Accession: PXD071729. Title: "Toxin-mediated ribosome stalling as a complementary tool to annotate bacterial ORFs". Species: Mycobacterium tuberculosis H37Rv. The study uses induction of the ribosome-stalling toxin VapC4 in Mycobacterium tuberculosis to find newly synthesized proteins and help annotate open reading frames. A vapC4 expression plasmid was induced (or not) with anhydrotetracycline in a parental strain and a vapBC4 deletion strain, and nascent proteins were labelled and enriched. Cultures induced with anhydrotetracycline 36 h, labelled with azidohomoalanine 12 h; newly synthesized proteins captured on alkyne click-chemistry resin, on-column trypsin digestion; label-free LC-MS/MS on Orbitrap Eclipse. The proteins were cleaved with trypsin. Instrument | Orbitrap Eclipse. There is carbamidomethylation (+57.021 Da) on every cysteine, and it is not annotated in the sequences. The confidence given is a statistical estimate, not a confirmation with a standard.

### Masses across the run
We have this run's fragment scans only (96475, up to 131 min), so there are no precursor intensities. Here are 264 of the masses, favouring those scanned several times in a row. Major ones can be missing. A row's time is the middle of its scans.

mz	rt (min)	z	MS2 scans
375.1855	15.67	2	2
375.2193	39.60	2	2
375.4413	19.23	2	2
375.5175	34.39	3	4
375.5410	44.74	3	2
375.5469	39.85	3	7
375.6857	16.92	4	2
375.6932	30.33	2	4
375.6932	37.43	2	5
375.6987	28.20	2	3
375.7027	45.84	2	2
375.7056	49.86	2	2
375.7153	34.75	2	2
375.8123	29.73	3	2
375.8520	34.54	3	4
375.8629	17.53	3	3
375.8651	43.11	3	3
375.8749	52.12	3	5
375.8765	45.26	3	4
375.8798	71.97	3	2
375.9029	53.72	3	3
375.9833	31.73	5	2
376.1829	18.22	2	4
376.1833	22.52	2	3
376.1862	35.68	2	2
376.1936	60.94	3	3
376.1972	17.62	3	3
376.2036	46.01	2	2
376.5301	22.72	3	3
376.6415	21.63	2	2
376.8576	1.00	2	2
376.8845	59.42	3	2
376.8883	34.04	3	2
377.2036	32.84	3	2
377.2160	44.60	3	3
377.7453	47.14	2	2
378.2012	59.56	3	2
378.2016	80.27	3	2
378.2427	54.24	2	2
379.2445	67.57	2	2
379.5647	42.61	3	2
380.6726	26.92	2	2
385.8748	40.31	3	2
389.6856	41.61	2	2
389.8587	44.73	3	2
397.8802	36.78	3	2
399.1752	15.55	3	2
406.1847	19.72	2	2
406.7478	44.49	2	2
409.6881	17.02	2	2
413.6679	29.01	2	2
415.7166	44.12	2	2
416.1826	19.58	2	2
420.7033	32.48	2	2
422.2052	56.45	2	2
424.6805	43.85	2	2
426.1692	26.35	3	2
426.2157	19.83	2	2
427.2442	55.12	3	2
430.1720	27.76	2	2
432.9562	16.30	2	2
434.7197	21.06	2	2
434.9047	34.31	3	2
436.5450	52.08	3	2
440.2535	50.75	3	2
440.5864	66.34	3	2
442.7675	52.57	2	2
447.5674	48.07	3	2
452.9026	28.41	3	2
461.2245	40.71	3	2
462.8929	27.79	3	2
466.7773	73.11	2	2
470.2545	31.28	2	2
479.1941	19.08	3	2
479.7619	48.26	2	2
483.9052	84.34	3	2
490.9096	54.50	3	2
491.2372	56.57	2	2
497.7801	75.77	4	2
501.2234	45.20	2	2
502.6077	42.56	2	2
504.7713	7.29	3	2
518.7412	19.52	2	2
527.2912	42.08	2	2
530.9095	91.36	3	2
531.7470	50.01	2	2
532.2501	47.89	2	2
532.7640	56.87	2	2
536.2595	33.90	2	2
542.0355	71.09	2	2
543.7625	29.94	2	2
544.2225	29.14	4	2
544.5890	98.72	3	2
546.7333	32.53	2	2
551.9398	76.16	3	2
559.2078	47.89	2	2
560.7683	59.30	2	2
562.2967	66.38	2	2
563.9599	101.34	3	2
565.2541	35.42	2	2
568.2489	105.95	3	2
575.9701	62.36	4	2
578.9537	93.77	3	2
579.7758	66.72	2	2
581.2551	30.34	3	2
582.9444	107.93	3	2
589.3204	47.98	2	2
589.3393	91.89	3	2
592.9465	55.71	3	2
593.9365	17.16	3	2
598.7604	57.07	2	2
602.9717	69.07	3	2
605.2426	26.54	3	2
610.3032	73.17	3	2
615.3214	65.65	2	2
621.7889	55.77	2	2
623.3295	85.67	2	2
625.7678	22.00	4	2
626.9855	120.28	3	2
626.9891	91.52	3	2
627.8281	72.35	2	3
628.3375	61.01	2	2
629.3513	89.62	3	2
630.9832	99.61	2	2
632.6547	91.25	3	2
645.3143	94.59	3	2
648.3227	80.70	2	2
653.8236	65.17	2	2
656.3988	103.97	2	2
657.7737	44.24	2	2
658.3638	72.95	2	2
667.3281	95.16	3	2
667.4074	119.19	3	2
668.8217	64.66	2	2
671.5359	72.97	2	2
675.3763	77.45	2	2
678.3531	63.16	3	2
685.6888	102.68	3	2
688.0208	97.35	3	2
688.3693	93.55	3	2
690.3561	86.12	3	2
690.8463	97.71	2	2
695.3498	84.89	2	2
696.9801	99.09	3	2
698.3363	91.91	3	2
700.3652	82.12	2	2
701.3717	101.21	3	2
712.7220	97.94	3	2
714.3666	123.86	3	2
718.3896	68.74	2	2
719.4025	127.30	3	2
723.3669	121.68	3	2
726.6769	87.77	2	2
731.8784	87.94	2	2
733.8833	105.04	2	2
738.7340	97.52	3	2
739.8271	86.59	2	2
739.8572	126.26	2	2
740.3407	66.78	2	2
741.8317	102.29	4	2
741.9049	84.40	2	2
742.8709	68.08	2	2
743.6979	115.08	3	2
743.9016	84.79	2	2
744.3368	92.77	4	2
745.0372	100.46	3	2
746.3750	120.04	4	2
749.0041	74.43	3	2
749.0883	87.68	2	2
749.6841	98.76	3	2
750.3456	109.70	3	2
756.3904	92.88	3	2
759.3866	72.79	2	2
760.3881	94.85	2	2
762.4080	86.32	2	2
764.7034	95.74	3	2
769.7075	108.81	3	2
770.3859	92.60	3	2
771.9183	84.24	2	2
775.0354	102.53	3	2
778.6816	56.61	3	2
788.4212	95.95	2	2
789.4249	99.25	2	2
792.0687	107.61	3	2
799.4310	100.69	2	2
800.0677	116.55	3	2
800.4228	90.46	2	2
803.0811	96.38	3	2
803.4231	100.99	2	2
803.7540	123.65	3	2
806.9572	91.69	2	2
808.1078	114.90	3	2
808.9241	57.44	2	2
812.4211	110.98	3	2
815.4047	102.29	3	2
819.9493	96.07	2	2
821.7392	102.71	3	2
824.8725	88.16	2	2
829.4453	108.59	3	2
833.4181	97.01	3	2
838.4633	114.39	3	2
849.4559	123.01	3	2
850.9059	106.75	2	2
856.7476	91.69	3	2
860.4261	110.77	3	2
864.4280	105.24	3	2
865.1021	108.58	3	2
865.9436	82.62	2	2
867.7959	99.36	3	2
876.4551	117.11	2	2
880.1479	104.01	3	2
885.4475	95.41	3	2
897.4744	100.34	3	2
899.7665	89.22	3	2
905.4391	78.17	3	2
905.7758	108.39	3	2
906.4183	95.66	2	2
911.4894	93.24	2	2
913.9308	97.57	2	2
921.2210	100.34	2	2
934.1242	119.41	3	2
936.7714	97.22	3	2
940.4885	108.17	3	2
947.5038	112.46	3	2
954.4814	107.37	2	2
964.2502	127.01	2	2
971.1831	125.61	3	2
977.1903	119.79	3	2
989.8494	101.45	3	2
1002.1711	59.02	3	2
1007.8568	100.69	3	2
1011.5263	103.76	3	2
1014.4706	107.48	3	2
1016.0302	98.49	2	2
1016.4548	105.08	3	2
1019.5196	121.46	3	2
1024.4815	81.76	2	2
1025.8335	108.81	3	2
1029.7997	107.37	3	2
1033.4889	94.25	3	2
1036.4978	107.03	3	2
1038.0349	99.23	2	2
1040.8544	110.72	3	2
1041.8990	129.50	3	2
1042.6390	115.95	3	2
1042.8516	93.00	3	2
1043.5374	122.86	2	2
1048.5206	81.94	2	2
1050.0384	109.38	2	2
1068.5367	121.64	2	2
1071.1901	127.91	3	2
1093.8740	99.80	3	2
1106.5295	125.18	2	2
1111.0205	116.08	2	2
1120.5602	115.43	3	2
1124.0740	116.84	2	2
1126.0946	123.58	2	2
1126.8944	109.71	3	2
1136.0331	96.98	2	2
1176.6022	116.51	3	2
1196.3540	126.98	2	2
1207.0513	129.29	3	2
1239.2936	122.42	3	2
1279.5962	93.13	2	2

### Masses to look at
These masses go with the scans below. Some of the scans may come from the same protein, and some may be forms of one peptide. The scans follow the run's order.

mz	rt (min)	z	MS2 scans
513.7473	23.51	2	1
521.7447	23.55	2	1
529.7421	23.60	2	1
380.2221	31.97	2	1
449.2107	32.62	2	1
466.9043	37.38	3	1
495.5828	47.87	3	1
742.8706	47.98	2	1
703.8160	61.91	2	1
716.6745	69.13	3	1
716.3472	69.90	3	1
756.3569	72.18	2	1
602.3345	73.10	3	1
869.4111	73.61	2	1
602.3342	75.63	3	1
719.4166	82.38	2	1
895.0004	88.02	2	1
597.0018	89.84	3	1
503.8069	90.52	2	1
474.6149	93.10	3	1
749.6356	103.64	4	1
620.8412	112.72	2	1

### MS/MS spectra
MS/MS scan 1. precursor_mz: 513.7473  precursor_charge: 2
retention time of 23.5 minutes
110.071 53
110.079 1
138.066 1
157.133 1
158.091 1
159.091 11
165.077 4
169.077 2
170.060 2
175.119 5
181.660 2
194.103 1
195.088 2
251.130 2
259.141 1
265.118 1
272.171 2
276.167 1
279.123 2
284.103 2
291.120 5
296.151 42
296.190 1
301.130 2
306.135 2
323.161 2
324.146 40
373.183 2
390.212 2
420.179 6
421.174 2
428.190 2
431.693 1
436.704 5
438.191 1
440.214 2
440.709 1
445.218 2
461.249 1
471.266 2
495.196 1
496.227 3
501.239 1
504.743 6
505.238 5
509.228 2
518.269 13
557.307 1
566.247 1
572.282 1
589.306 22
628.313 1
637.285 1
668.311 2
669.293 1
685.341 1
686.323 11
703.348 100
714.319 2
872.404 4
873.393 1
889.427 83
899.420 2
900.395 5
Annotation: 175.119 -> y1, 276.167 -> y2, 390.212 -> y3, 461.249 -> y4, 518.269 -> y5, 589.306 -> y6, 703.348 -> y7, 889.427 -> y8, 445.218 -> y8^2, 324.146 -> b2, 438.191 -> b3, 509.228 -> b4, 566.247 -> b5, 637.285 -> b6, 158.091 -> y1-NH3, 259.141 -> y2-NH3, 373.183 -> y3-NH3, 501.239 -> y5-NH3, 572.282 -> y6-NH3, 685.341 -> y7-H2O, 686.323 -> y7-NH3, 872.404 -> y8-NH3, 436.704 -> y8-NH3^2, 306.135 -> b2-H2O, 420.179 -> b3-H2O, 296.151 -> a2, 504.743 -> parent-H2O^2, 505.238 -> parent-NH3^2, 301.130 -> WN internal, 110.071 -> immonium H, 159.091 -> immonium W
Top candidate: HWNAGANTR
Confidence: very strong, 99%
From: NADP-dependent alcohol dehydrogenase C (adhC, P9WQC5)

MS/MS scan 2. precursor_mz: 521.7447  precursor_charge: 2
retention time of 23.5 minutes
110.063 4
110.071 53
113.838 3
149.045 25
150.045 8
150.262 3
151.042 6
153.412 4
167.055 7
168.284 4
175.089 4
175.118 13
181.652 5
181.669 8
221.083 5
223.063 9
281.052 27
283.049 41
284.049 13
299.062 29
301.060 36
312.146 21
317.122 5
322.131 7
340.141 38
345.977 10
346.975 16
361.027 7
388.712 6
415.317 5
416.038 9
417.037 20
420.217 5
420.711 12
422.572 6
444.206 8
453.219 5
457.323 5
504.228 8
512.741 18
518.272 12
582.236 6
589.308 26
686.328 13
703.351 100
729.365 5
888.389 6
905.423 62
Compared with scan 1, the neutral mass is about 15.99 Da heavier. Shared peaks include that scan's y1, y5, y6 and y7. Moved by the same mass, divided by the ion's charge: scan 1's b2 to 340.141, b5 to 582.236, y8 to 905.423, y8^2 to 453.219.
Annotation: 175.118 -> y1, 518.272 -> y5, 589.308 -> y6, 703.351 -> y7, 905.423 -> y8, 453.219 -> y8^2, 340.141 -> b2, 582.236 -> b5, 686.328 -> y7-NH3, 888.389 -> y8-NH3, 444.206 -> y8-H2O^2, 322.131 -> b2-H2O, 312.146 -> a2, 512.741 -> parent-H2O^2, 110.071 -> immonium H
Top candidate: HW[Oxidation]NAGANTR
Confidence: moderate, 75%
From: NADP-dependent alcohol dehydrogenase C (adhC, P9WQC5), if the peptide is right

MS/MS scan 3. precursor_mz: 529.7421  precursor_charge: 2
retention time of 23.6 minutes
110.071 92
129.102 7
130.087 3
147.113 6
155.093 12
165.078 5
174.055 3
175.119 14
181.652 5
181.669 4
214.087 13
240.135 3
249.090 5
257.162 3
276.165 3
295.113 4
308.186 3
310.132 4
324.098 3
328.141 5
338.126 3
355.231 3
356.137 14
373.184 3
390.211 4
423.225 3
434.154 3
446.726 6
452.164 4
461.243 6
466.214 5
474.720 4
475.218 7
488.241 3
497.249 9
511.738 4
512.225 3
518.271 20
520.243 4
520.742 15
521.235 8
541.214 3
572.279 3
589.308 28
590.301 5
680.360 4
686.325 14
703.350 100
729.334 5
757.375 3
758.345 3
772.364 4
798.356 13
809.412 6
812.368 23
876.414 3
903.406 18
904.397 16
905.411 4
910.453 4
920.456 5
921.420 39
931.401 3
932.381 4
Relative to scan 1, the neutral mass is about 31.99 Da heavier. Recurring here: that scan's y1, y2, y3, y4, y5, y6 and y7. Moved by the same mass: scan 1's b2 to 356.137, b4 to 541.214, y8 to 921.420.
Annotation: 175.119 -> y1, 276.165 -> y2, 390.211 -> y3, 461.243 -> y4, 518.271 -> y5, 589.308 -> y6, 703.350 -> y7, 921.420 -> y8, 356.137 -> b2, 541.214 -> b4, 373.184 -> y3-NH3, 572.279 -> y6-NH3, 686.325 -> y7-NH3, 903.406 -> y8-H2O, 904.397 -> y8-NH3, 338.126 -> b2-H2O, 452.164 -> b3-H2O, 328.141 -> a2, 520.742 -> parent-H2O^2, 521.235 -> parent-NH3^2, 110.071 -> immonium H
Top candidate: HW[Dioxidation]NAGANTR
Confidence: strong, 90%
From: NADP-dependent alcohol dehydrogenase C (adhC, P9WQC5)

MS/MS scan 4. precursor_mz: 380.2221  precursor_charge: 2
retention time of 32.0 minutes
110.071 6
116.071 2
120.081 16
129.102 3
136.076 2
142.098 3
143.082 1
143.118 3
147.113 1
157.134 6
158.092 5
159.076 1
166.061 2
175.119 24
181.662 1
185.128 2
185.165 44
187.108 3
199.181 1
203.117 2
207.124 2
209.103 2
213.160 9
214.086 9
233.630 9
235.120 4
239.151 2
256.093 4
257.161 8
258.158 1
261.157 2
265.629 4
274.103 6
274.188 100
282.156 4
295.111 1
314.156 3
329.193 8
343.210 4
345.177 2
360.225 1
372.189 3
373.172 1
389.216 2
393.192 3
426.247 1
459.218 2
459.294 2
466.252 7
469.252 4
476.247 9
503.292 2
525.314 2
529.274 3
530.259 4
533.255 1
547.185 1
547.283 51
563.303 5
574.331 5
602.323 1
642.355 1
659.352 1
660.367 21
Annotation: 175.119 -> y1, 274.188 -> y2, 389.216 -> y3, 476.247 -> y4, 547.283 -> y5, 660.367 -> y6, 213.160 -> b2, 158.092 -> y1-NH3, 257.161 -> y2-NH3, 372.189 -> y3-NH3, 459.218 -> y4-NH3, 529.274 -> y5-H2O, 530.259 -> y5-NH3, 265.629 -> y5-NH3^2, 642.355 -> y6-H2O, 185.165 -> a2, 157.134 -> LA-CO internal, 159.076 -> AS internal, 185.128 -> LA internal, 256.093 -> ASD-H2O internal, 274.103 -> ASD internal, 373.172 -> ASDV internal
Top candidate: VLASDVR
Confidence: very strong, 99%
From: NADP-dependent alcohol dehydrogenase C (adhC, P9WQC5)

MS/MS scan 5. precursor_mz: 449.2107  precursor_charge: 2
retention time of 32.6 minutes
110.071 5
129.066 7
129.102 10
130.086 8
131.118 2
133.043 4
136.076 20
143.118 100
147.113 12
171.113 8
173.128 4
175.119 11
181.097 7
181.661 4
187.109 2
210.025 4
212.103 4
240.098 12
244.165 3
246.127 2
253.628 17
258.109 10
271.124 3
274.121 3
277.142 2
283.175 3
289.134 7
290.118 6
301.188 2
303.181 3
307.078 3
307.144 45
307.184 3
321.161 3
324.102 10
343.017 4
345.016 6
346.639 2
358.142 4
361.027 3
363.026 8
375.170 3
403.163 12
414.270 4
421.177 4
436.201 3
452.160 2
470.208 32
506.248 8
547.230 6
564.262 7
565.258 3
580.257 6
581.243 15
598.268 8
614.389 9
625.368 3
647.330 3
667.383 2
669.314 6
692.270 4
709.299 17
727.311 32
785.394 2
Annotation: 147.113 -> y1, 307.144 -> y2, 470.208 -> y3, 598.268 -> y4, 727.311 -> y5, 171.113 -> b2, 129.102 -> y1-H2O, 130.086 -> y1-NH3, 289.134 -> y2-H2O, 290.118 -> y2-NH3, 580.257 -> y4-H2O, 581.243 -> y4-NH3, 709.299 -> y5-H2O, 143.118 -> a2, 240.098 -> EQ-H2O internal, 258.109 -> EQ internal, 324.102 -> YC internal, 452.160 -> QYC internal, 133.043 -> immonium C(cam), 136.076 -> immonium Y
Top candidate: GIEQYCK
Confidence: very strong, 99%
From: NADP-dependent alcohol dehydrogenase C (adhC, P9WQC5)

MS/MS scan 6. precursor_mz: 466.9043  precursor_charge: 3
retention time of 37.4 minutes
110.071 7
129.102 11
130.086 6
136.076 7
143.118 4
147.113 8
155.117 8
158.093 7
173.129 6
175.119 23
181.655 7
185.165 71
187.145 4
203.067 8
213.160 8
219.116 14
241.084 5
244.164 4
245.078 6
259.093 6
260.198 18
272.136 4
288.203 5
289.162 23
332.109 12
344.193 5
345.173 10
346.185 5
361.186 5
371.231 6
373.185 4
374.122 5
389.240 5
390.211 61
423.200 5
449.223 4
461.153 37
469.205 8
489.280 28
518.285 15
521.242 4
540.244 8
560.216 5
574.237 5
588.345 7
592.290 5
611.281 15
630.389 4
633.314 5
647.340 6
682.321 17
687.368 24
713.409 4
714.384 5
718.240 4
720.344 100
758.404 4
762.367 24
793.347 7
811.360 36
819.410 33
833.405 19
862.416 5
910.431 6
Annotation: 175.119 -> y1, 289.162 -> y3, 390.211 -> y4, 489.280 -> y5, 588.345 -> y6, 469.205 -> b4, 540.244 -> b5, 611.281 -> b6, 682.321 -> b7, 811.360 -> b8, 910.431 -> b9, 158.093 -> y1-NH3, 272.136 -> y3-NH3, 373.185 -> y4-NH3, 793.347 -> b8-H2O, 110.071 -> immonium H
Top candidate: TETHAAAEVVTGGR
Confidence: very strong, 99%
From: Probable fatty-acid-CoA ligase FadD34 (Fatty-acid-CoA synthetase) (Fatty-acid-CoA synthase) (fadD34, L7N699)

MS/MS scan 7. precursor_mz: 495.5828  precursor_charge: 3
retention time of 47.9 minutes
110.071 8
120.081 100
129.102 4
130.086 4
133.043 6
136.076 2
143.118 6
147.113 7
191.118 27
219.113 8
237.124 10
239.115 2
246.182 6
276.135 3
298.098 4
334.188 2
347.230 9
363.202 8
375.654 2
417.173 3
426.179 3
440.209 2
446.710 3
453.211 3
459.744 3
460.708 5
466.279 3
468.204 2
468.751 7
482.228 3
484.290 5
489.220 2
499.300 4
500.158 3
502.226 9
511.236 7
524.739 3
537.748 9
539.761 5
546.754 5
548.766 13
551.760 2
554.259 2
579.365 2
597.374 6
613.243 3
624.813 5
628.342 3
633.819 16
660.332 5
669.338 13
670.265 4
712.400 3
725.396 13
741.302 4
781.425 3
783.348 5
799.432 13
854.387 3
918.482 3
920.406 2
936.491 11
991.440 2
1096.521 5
Annotation: 147.113 -> y1, 246.182 -> y2, 347.230 -> y3, 484.290 -> y4, 597.374 -> y5, 712.400 -> y6, 799.432 -> y7, 936.491 -> y8, 468.751 -> y8^2, 1096.521 -> y9, 548.766 -> y9^2, 633.819 -> y11^2, 669.338 -> y12^2, 219.113 -> b2, 276.135 -> b3, 129.102 -> y1-H2O, 130.086 -> y1-NH3, 466.279 -> y4-H2O, 579.365 -> y5-H2O, 781.425 -> y7-H2O, 918.482 -> y8-H2O, 459.744 -> y8-H2O^2, 539.761 -> y9-H2O^2, 624.813 -> y11-H2O^2, 660.332 -> y12-H2O^2, 191.118 -> a2, 239.115 -> HT internal, 298.098 -> CH internal, 453.211 -> HSDI internal, 468.204 -> GICH internal, 500.158 -> CHSD internal, 110.071 -> immonium H, 120.081 -> immonium F, 133.043 -> immonium C(cam)
Top candidate: FAGICHSDIHTVK
Confidence: very strong, 99%
From: NADP-dependent alcohol dehydrogenase C (adhC, P9WQC5)

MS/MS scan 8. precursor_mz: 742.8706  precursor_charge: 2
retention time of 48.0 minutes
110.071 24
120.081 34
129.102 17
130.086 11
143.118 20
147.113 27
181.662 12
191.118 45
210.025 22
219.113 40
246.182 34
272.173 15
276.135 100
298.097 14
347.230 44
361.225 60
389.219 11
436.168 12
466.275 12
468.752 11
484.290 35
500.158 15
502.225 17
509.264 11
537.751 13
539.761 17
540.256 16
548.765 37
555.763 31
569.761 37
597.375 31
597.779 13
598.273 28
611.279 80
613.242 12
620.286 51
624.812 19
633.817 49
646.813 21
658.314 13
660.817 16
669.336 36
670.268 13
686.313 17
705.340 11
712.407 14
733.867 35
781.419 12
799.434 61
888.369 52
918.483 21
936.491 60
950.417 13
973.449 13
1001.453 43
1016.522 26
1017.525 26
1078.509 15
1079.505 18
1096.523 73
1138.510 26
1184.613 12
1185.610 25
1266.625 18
The same neutral mass as scan 7, at another charge and at about the same time. Recurring here: scan 7's y6, y7, y8, y8^2, y9, y9^2, y11^2 and y12^2.
Annotation: 147.113 -> y1, 246.182 -> y2, 347.230 -> y3, 484.290 -> y4, 597.375 -> y5, 712.407 -> y6, 799.434 -> y7, 936.491 -> y8, 468.752 -> y8^2, 1096.523 -> y9, 548.765 -> y9^2, 1266.625 -> y11, 633.817 -> y11^2, 669.336 -> y12^2, 219.113 -> b2, 276.135 -> b3, 389.219 -> b4, 686.313 -> b6, 888.369 -> b8, 1001.453 -> b9, 1138.510 -> b10, 569.761 -> b10^2, 620.286 -> b11^2, 129.102 -> y1-H2O, 130.086 -> y1-NH3, 466.275 -> y4-H2O, 781.419 -> y7-H2O, 918.483 -> y8-H2O, 1078.509 -> y9-H2O, 1079.505 -> y9-NH3, 539.761 -> y9-H2O^2, 540.256 -> y9-NH3^2, 624.812 -> y11-H2O^2, 611.279 -> b11-H2O^2, 660.817 -> b12-H2O^2, 191.118 -> a2, 361.225 -> a4, 658.314 -> a6, 733.867 -> parent-H2O^2, 298.097 -> CH internal, 500.158 -> CHSD internal, 110.071 -> immonium H, 120.081 -> immonium F
Top candidate: FAGICHSDIHTVK
Confidence: very strong, 99%
From: NADP-dependent alcohol dehydrogenase C (adhC, P9WQC5)

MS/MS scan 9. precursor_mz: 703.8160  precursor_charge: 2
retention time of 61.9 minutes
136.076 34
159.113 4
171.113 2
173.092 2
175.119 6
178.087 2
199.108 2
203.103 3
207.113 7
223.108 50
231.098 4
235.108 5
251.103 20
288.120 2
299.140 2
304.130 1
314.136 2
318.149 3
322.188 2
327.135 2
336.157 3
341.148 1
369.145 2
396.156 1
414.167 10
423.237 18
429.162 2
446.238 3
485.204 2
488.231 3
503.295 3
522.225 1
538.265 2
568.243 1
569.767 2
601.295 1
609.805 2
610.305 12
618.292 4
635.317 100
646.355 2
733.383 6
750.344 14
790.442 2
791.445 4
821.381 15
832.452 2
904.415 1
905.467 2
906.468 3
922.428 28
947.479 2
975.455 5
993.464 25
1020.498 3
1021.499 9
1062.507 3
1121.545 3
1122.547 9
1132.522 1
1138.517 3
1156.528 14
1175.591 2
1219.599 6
Annotation: 175.119 -> y1, 322.188 -> y2, 423.237 -> y3, 538.265 -> y4, 635.317 -> y5, 750.344 -> y6, 821.381 -> y7, 922.428 -> y8, 993.464 -> y9, 1156.528 -> y10, 251.103 -> b2, 414.167 -> b3, 485.204 -> b4, 618.292 -> y5-NH3, 904.415 -> y8-H2O, 975.455 -> y9-H2O, 488.231 -> y9-H2O^2, 1138.517 -> y10-H2O, 569.767 -> y10-H2O^2, 396.156 -> b3-H2O, 568.243 -> b5-H2O, 223.108 -> a2, 173.092 -> AT internal, 207.113 -> YA-CO internal, 235.108 -> YA internal, 288.120 -> TAD internal, 299.140 -> YY-CO internal, 314.136 -> PDT internal, 327.135 -> YY internal, 336.157 -> YAT internal, 429.162 -> DPDT internal, 136.076 -> immonium Y
Top candidate: SYYATADPDTFR
Confidence: very strong, 99%
From: NADP-dependent alcohol dehydrogenase C (adhC, P9WQC5)
Looks chimeric with: SVPTDDSSLGALSR (2+), giving 503.295 -> y5, 790.442 -> y8, 905.467 -> y9, 1020.498 -> y10, 1121.545 -> y11

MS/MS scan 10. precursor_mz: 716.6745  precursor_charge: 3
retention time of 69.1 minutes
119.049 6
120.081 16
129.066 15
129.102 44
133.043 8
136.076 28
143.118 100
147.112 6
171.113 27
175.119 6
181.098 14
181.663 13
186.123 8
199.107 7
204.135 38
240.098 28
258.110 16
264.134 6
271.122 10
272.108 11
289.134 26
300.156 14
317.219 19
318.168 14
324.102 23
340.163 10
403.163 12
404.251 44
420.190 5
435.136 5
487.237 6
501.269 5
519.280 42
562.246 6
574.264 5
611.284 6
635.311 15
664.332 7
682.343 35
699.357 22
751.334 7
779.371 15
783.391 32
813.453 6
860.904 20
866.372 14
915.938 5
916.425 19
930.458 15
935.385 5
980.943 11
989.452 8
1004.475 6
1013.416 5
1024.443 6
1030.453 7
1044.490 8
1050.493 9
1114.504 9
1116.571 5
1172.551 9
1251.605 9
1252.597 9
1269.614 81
Annotation: 147.112 -> y1, 204.135 -> y2, 317.219 -> y3, 404.251 -> y4, 519.280 -> y5, 682.343 -> y6, 783.391 -> y7, 930.458 -> y8, 1044.490 -> y9, 1172.551 -> y11, 1269.614 -> y12, 635.311 -> y12^2, 699.357 -> y13^2, 779.371 -> y14^2, 860.904 -> y15^2, 989.452 -> y17^2, 171.113 -> b2, 300.156 -> b3, 129.102 -> y1-H2O, 186.123 -> y2-H2O, 501.269 -> y5-H2O, 664.332 -> y6-H2O, 1251.605 -> y12-H2O, 1252.597 -> y12-NH3, 915.938 -> y16-H2O^2, 916.425 -> y16-NH3^2, 980.943 -> y17-NH3^2, 143.118 -> a2, 129.066 -> GA internal, 240.098 -> EQ-H2O internal, 258.110 -> EQ internal, 289.134 -> CK internal, 324.102 -> YC internal, 340.163 -> PGAN internal, 120.081 -> immonium F, 133.043 -> immonium C(cam), 136.076 -> immonium Y
Top candidate: GIEQYCKPGANFTYN[Deamidated]SIGK
Confidence: very strong, 99%
From: NADP-dependent alcohol dehydrogenase C (adhC, P9WQC5)

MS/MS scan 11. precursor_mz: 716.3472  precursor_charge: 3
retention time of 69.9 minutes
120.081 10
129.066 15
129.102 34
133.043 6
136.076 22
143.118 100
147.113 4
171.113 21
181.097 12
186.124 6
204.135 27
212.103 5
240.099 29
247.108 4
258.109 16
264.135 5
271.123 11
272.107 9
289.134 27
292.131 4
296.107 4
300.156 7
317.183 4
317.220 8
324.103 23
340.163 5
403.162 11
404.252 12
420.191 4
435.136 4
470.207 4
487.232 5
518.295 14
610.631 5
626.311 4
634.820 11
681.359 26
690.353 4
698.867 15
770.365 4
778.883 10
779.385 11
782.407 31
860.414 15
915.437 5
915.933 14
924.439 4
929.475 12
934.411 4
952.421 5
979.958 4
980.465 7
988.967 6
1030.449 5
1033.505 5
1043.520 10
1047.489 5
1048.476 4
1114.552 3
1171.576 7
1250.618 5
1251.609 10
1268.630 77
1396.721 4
Relative to scan 10, this peptide measures about 0.98 Da lighter. The peaks in common include that scan's b2, b3, y1, y2, y3 and y4. Shifted by that mass: that scan's y5 to 518.295, y6 to 681.359, y7 to 782.407, y8 to 929.475, y9 to 1043.520.
Annotation: 147.113 -> y1, 204.135 -> y2, 317.220 -> y3, 404.252 -> y4, 518.295 -> y5, 681.359 -> y6, 782.407 -> y7, 929.475 -> y8, 1043.520 -> y9, 1114.552 -> y10, 1171.576 -> y11, 1268.630 -> y12, 634.820 -> y12^2, 1396.721 -> y13, 698.867 -> y13^2, 778.883 -> y14^2, 860.414 -> y15^2, 924.439 -> y16^2, 988.967 -> y17^2, 171.113 -> b2, 300.156 -> b3, 129.102 -> y1-H2O, 186.124 -> y2-H2O, 1250.618 -> y12-H2O, 1251.609 -> y12-NH3, 626.311 -> y12-NH3^2, 690.353 -> y13-NH3^2, 770.365 -> y14-NH3^2, 915.437 -> y16-H2O^2, 915.933 -> y16-NH3^2, 979.958 -> y17-H2O^2, 143.118 -> a2, 129.066 -> GA internal, 240.099 -> EQ-H2O internal, 258.109 -> EQ internal, 264.135 -> QY-CO internal, 289.134 -> CK internal, 292.131 -> QY internal, 296.107 -> YC-CO internal, 324.103 -> YC internal, 340.163 -> PGAN internal, 487.232 -> PGANF internal, 120.081 -> immonium F, 133.043 -> immonium C(cam), 136.076 -> immonium Y, 779.385 -> y14^2 iso1, 980.465 -> y17-H2O^2 iso1
Top candidate: GIEQYCKPGANFTYNSIGK
Confidence: very strong, 99%
From: NADP-dependent alcohol dehydrogenase C (adhC, P9WQC5)

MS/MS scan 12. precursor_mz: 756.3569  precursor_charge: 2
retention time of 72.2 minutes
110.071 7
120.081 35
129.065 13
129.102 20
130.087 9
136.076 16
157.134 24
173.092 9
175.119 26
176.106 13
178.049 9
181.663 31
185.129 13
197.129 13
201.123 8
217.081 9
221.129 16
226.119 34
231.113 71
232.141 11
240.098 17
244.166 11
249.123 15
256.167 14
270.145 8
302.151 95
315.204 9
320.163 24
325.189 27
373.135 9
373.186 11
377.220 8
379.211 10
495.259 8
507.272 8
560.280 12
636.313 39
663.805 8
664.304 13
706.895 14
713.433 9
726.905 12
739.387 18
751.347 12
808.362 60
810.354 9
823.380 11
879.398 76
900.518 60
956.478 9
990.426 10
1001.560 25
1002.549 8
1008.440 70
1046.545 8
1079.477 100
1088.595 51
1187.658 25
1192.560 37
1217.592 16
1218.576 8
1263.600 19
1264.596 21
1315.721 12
Annotation: 175.119 -> y1, 232.141 -> y2, 379.211 -> y3, 507.272 -> y4, 636.313 -> y5, 751.347 -> y6, 808.362 -> y7, 879.398 -> y8, 1008.440 -> y9, 1079.477 -> y10, 1192.560 -> y11, 1263.600 -> y12, 249.123 -> b2, 320.163 -> b3, 990.426 -> y9-H2O, 231.113 -> b2-H2O, 302.151 -> b3-H2O, 221.129 -> a2, 129.065 -> AG internal, 157.134 -> AL-CO internal, 173.092 -> TA internal, 185.129 -> AL internal, 256.167 -> ALA internal, 373.135 -> DEQ internal, 120.081 -> immonium F, 1264.596 -> y12 iso1
Top candidate: FTALAEAGDEQFGR
Confidence: strong, 90%
From: Probable fatty-acid-CoA ligase FadD34 (Fatty-acid-CoA synthetase) (Fatty-acid-CoA synthase) (fadD34, L7N699)

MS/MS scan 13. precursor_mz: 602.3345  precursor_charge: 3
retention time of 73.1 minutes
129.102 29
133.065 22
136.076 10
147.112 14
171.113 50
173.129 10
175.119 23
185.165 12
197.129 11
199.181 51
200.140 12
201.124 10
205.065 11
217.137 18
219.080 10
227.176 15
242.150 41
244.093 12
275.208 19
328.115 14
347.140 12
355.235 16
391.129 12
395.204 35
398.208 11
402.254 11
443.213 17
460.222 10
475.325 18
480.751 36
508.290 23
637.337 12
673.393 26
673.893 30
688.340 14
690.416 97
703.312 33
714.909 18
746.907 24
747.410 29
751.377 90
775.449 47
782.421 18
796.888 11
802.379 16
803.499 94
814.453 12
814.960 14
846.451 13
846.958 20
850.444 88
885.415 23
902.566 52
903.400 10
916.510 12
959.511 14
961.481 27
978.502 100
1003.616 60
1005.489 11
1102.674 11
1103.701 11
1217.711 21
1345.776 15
Annotation: 147.112 -> y1, 275.208 -> y2, 475.325 -> y4, 690.416 -> y6, 803.499 -> y7, 402.254 -> y7^2, 902.566 -> y8, 1003.616 -> y9, 1217.711 -> y11, 1345.776 -> y13, 673.393 -> y13^2, 746.907 -> y14^2, 782.421 -> y15^2, 846.451 -> y17^2, 171.113 -> b2, 242.150 -> b3, 460.222 -> b5, 703.312 -> b8, 802.379 -> b9, 129.102 -> y1-H2O, 714.909 -> y14-CH4SO^2, 814.453 -> y17-CH4SO^2, 885.415 -> b10-H2O, 244.093 -> GAD internal, 347.140 -> GAAM[Oxidation] internal, 391.129 -> M[Oxidation]GAD internal, 673.893 -> y13^2 iso1, 747.410 -> y14^2 iso1, 814.960 -> y17-CH4SO^2 iso1, 846.958 -> y17^2 iso1
Top candidate: LGAAM[Oxidation]GADVTVLSQSLKK
Confidence: very strong, 99%
From: NADP-dependent alcohol dehydrogenase C (adhC, P9WQC5)
Looks chimeric with: LLQVNEIGYR (2+), giving 175.119 -> y1, 227.176 -> b2, 355.235 -> b3, 395.204 -> y3, 508.290 -> y4, 751.377 -> y6, 850.444 -> y7, 978.502 -> y8

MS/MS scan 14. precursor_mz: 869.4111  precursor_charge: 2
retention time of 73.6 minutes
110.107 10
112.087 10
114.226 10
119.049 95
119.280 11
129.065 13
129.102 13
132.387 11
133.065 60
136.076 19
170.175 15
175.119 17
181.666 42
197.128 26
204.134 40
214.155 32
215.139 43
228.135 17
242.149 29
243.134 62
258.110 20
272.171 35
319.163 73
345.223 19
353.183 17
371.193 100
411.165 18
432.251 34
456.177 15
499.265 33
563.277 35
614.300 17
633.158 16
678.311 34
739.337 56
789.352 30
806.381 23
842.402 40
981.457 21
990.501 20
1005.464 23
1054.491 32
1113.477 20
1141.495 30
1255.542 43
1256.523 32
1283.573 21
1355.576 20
Annotation: -
Top candidate: unidentified

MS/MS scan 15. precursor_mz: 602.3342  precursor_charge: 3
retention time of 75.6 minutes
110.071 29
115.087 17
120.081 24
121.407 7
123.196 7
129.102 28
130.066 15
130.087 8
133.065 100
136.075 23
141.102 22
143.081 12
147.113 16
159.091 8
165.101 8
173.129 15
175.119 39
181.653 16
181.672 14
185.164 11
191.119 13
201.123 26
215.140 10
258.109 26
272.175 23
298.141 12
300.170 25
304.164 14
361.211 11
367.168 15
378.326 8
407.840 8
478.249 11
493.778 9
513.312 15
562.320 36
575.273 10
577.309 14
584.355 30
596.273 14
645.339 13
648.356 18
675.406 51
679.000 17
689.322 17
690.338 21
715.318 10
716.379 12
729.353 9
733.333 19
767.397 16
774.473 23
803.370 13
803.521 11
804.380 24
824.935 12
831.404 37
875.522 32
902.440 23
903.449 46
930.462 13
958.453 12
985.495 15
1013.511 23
Annotation: 147.113 -> y1, 562.320 -> y5, 675.406 -> y6, 774.473 -> y7, 875.522 -> y8, 645.339 -> b7, 716.379 -> b8, 831.404 -> b9, 129.102 -> y1-H2O, 130.087 -> y1-NH3, 141.102 -> b3-H2O^2, 1013.511 -> b11-H2O
Top candidate: KLGAAM[Oxidation]GADVTVLSQSLK
Confidence: strong, 90%
From: NADP-dependent alcohol dehydrogenase C (adhC, P9WQC5)

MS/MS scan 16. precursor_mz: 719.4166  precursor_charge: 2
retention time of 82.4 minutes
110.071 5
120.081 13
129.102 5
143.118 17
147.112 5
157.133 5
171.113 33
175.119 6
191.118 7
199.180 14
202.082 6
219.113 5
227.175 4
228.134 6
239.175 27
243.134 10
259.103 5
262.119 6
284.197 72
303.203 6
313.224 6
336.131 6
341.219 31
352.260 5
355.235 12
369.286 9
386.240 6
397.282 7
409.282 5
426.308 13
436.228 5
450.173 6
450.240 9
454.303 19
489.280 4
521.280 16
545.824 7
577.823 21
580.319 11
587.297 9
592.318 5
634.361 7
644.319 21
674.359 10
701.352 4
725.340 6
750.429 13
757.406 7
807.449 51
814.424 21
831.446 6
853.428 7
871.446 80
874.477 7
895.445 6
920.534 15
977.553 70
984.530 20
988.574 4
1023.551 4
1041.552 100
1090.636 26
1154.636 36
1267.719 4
Annotation: 147.112 -> y1, 303.203 -> y3, 450.240 -> y4, 587.297 -> y5, 644.319 -> y6, 757.406 -> y7, 814.424 -> y8, 871.446 -> y9, 436.228 -> y9^2, 984.530 -> y10, 1041.552 -> y11, 521.280 -> y11^2, 1154.636 -> y12, 577.823 -> y12^2, 1267.719 -> y13, 634.361 -> y13^2, 171.113 -> b2, 284.197 -> b3, 397.282 -> b4, 454.303 -> b5, 129.102 -> y1-H2O, 386.240 -> y4-CH4SO, 580.319 -> y6-CH4SO, 750.429 -> y8-CH4SO, 807.449 -> y9-CH4SO, 920.534 -> y10-CH4SO, 977.553 -> y11-CH4SO, 489.280 -> y11-CH4SO^2, 1090.636 -> y12-CH4SO, 545.824 -> y12-CH4SO^2, 143.118 -> a2, 369.286 -> a4, 426.308 -> a5, 199.180 -> II-CO internal, 227.175 -> II internal, 228.134 -> GLG internal, 341.219 -> IGLG internal, 355.235 -> AIIG internal, 110.071 -> immonium H
Top candidate: VAIIGLGGLGHM[Oxidation]GVK
Confidence: very strong, 99%
From: NADP-dependent alcohol dehydrogenase C (adhC, P9WQC5)

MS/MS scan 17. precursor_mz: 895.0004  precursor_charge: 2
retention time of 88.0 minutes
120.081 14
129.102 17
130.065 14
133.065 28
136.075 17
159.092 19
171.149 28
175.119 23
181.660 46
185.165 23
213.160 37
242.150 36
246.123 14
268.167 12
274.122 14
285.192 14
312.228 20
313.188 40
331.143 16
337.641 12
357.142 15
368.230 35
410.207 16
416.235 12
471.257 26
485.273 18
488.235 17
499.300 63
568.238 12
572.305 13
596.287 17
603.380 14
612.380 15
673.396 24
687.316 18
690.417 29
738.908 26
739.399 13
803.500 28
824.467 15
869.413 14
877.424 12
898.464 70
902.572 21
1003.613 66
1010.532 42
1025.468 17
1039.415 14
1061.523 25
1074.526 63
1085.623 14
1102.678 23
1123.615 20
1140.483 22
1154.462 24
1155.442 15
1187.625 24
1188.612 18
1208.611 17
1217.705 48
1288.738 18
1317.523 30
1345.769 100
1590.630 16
Against scan 13, the neutral mass is about 16.00 Da lighter. Shared peaks include scan 13's b3, y6, y7, y8, y9, y11, y13 and y13^2. Shifted by that mass, divided by the ion's charge: scan 13's b8 to 687.316, y14^2 to 738.908.
Annotation: 603.380 -> y5, 690.417 -> y6, 803.500 -> y7, 902.572 -> y8, 1003.613 -> y9, 1102.678 -> y10, 1217.705 -> y11, 1288.738 -> y12, 1345.769 -> y13, 673.396 -> y13^2, 738.908 -> y14^2, 242.150 -> b3, 313.188 -> b4, 687.316 -> b8, 129.102 -> y1-H2O, 869.413 -> b10-H2O, 285.192 -> a4, 274.122 -> AAM internal, 331.143 -> GAAM internal
Top candidate: LGAAMGADVTVLSQSLKK
Confidence: very strong, 99%
From: NADP-dependent alcohol dehydrogenase C (adhC, P9WQC5)

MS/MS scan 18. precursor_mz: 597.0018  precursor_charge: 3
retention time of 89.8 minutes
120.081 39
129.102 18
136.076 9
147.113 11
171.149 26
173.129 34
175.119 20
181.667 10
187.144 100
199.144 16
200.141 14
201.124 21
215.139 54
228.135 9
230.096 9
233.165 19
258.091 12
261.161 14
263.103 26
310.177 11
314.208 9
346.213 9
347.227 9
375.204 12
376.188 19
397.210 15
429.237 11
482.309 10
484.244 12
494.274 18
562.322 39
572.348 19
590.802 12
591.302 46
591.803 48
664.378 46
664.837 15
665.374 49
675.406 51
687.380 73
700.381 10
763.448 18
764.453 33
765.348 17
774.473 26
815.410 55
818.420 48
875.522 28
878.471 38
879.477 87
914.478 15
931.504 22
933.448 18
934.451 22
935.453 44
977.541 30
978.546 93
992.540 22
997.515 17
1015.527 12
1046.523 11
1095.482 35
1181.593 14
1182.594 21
Against scan 15, this peptide measures about 16.00 Da lighter. Shared peaks include scan 15's y1, y5, y6, y7 and y8. Shifted by that mass: scan 15's b8 to 700.381, b9 to 815.410.
Annotation: 147.113 -> y1, 347.227 -> y3, 562.322 -> y5, 675.406 -> y6, 774.473 -> y7, 875.522 -> y8, 700.381 -> b8, 815.410 -> b9, 914.478 -> b10, 1015.527 -> b11, 129.102 -> y1-H2O, 997.515 -> b11-H2O
Top candidate: KLGAAMGADVTVLSQSLK
Confidence: strong, 90%
From: NADP-dependent alcohol dehydrogenase C (adhC, P9WQC5)

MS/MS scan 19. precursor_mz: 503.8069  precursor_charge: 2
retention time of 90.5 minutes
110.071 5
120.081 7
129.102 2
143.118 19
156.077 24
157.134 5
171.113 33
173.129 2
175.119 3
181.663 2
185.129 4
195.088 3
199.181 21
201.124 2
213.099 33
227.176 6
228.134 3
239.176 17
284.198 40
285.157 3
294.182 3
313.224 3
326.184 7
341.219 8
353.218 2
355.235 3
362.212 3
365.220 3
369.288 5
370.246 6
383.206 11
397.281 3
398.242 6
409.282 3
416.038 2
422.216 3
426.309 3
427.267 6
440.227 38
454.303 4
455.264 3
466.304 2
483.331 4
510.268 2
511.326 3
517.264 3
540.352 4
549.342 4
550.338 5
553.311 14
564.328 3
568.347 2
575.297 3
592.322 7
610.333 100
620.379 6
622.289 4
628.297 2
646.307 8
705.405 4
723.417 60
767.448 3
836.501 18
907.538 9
Relative to scan 16, this peptide measures about 431.22 Da lighter. The peaks in common include that scan's b2, b3, b4 and b5. Shifted by that mass: that scan's y5 to 156.077 (y1 here), y6 to 213.099 (y2 here), y7 to 326.184 (y3 here), y8 to 383.206 (y4 here), y9 to 440.227 (y5 here).
Annotation: 156.077 -> y1, 213.099 -> y2, 326.184 -> y3, 383.206 -> y4, 440.227 -> y5, 553.311 -> y6, 610.333 -> y7, 723.417 -> y8, 362.212 -> y8^2, 836.501 -> y9, 907.538 -> y10, 171.113 -> b2, 284.198 -> b3, 397.281 -> b4, 454.303 -> b5, 195.088 -> y2-H2O, 143.118 -> a2, 369.288 -> a4, 426.309 -> a5, 157.134 -> AI-CO internal, 185.129 -> AI internal, 199.181 -> II-CO internal, 227.176 -> II internal, 228.134 -> GLG internal, 285.157 -> GLGG internal, 341.219 -> IGLG internal, 355.235 -> AIIG internal, 110.071 -> immonium H
Top candidate: VAIIGLGGLGH
Confidence: very strong, 99%
From: NADP-dependent alcohol dehydrogenase C (adhC, P9WQC5)

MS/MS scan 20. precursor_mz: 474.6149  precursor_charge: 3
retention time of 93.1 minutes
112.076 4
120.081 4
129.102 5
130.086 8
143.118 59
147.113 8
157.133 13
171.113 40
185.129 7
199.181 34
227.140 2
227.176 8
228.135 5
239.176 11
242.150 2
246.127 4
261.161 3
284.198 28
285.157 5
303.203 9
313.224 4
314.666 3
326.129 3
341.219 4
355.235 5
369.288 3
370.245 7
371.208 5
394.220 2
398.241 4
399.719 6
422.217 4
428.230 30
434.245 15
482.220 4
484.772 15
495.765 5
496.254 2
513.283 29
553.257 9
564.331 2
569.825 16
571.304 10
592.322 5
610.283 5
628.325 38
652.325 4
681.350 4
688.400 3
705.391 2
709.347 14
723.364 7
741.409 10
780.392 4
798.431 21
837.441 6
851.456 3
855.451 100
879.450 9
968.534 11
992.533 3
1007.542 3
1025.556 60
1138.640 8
Relative to scan 16, the neutral mass is about 16.00 Da lighter. Recurring here: scan 16's b2, b3, y1 and y3. Shifted by that mass: scan 16's y4 to 434.245, y5 to 571.304, y6 to 628.325, y7 to 741.409, y8 to 798.431.
Annotation: 147.113 -> y1, 303.203 -> y3, 434.245 -> y4, 571.304 -> y5, 628.325 -> y6, 314.666 -> y6^2, 741.409 -> y7, 371.208 -> y7^2, 798.431 -> y8, 399.719 -> y8^2, 855.451 -> y9, 428.230 -> y9^2, 968.534 -> y10, 484.772 -> y10^2, 1025.556 -> y11, 513.283 -> y11^2, 1138.640 -> y12, 569.825 -> y12^2, 171.113 -> b2, 284.198 -> b3, 129.102 -> y1-H2O, 130.086 -> y1-NH3, 143.118 -> a2, 157.133 -> AI-CO internal, 185.129 -> AI internal, 199.181 -> II-CO internal, 227.176 -> II internal, 228.135 -> GLG internal, 285.157 -> GLGG internal, 326.129 -> GHM internal, 341.219 -> IGLG internal, 355.235 -> AIIG internal
Top candidate: VAIIGLGGLGHMGVK
Confidence: very strong, 99%
From: NADP-dependent alcohol dehydrogenase C (adhC, P9WQC5)

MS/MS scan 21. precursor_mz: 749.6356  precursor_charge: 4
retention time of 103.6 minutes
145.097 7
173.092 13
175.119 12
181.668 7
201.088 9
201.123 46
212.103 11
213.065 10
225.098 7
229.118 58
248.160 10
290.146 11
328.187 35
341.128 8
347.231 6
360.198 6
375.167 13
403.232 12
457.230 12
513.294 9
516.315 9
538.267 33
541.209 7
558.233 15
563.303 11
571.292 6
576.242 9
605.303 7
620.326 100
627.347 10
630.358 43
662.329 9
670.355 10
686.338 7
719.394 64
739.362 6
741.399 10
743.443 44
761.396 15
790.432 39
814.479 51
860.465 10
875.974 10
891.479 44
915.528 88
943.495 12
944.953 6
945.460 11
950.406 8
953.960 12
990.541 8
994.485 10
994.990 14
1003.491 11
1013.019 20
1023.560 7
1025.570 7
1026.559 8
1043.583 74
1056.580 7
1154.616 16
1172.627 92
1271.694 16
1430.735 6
Annotation: 248.160 -> y2, 347.231 -> y3, 563.303 -> y5, 620.326 -> y6, 719.394 -> y7, 360.198 -> y7^2, 790.432 -> y8, 891.479 -> y9, 990.541 -> y10, 875.974 -> y18^2, 1023.560 -> y21^2, 201.088 -> b2, 576.242 -> b5, 950.406 -> b8, 953.960 -> b18^2, 1003.491 -> b19^2, 558.233 -> b5-H2O, 944.953 -> b18-H2O^2, 994.485 -> b19-H2O^2, 994.990 -> b19-NH3^2, 173.092 -> a2, 375.167 -> PNY internal, 571.292 -> PNYPV internal, 605.303 -> PGHEIA internal, 670.355 -> PNYPVV internal, 945.460 -> b18-H2O^2 iso1
Top candidate: AEW[Trp->Kynurenin]GQPNYPVVPGHEIAGVVTAVGSEVTK
Confidence: weak, 40%
From: NADP-dependent alcohol dehydrogenase C (adhC, P9WQC5), if the peptide is right

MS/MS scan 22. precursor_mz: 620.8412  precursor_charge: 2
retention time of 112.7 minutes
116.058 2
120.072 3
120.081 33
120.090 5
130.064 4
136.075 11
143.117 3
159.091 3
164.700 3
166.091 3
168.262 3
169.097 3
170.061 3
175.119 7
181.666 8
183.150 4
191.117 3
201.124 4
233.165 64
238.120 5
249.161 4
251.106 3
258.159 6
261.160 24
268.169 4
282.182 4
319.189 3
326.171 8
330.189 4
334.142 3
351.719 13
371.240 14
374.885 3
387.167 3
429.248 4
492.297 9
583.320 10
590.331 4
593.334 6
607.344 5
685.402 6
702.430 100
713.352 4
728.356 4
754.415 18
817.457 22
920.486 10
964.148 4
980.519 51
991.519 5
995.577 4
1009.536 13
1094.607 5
Annotation: 175.119 -> y1, 492.297 -> y4, 702.430 -> y6, 351.719 -> y6^2, 817.457 -> y7, 980.519 -> y8, 261.160 -> b2, 685.402 -> y6-NH3, 233.165 -> a2, 326.171 -> DPL internal, 120.081 -> immonium F, 136.075 -> immonium Y
Top candidate: FLYDPLGFLR
Confidence: very strong, 99%
From: Probable fatty-acid-CoA ligase FadD34 (Fatty-acid-CoA synthetase) (Fatty-acid-CoA synthase) (fadD34, L7N699)

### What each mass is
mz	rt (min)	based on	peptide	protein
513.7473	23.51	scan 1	HWNAGANTR	adhC
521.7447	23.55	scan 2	HW[Oxidation]NAGANTR (uncertain)	adhC, if the peptide is right
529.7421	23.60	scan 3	HW[Dioxidation]NAGANTR	adhC
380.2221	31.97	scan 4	VLASDVR	adhC
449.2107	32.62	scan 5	GIEQYCK	adhC
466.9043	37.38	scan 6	TETHAAAEVVTGGR	fadD34
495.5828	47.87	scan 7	FAGICHSDIHTVK	adhC
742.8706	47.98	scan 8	FAGICHSDIHTVK	adhC
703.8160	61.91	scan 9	SYYATADPDTFR	adhC
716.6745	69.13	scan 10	GIEQYCKPGANFTYN[Deamidated]SIGK	adhC
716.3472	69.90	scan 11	GIEQYCKPGANFTYNSIGK	adhC
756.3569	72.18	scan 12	FTALAEAGDEQFGR	fadD34
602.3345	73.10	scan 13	LGAAM[Oxidation]GADVTVLSQSLKK	adhC
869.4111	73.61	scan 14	not assigned	-
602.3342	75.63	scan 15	KLGAAM[Oxidation]GADVTVLSQSLK	adhC
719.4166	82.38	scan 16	VAIIGLGGLGHM[Oxidation]GVK	adhC
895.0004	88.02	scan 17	LGAAMGADVTVLSQSLKK	adhC
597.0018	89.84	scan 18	KLGAAMGADVTVLSQSLK	adhC
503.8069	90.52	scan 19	VAIIGLGGLGH	adhC
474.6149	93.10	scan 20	VAIIGLGGLGHMGVK	adhC
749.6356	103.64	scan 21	AEW[Trp->Kynurenin]GQPNYPVVPGHEIAGVVTAVGSEVTK (only a guess)	adhC, if the peptide is right
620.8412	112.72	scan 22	FLYDPLGFLR	fadD34

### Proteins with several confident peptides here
- Scans 1, 3, 4, 5, 7, 8, 9, 10, 11, 13, 15, 16, 17, 18, 19 and 20: 10 peptides of NADP-dependent alcohol dehydrogenase C (adhC, P9WQC5). These scans cover residues 37-49, 103-121, 169-210, 221-232 and 330-336 of its 346 residues. Scans 2 and 21 may belong here too.
- Scans 6, 12 and 22: 3 peptides of Probable fatty-acid-CoA ligase FadD34 (Fatty-acid-CoA synthetase) (Fatty-acid-CoA synthase) (fadD34, L7N699). These scans cover residues 136-149, 247-256 and 351-364 of its 562 residues.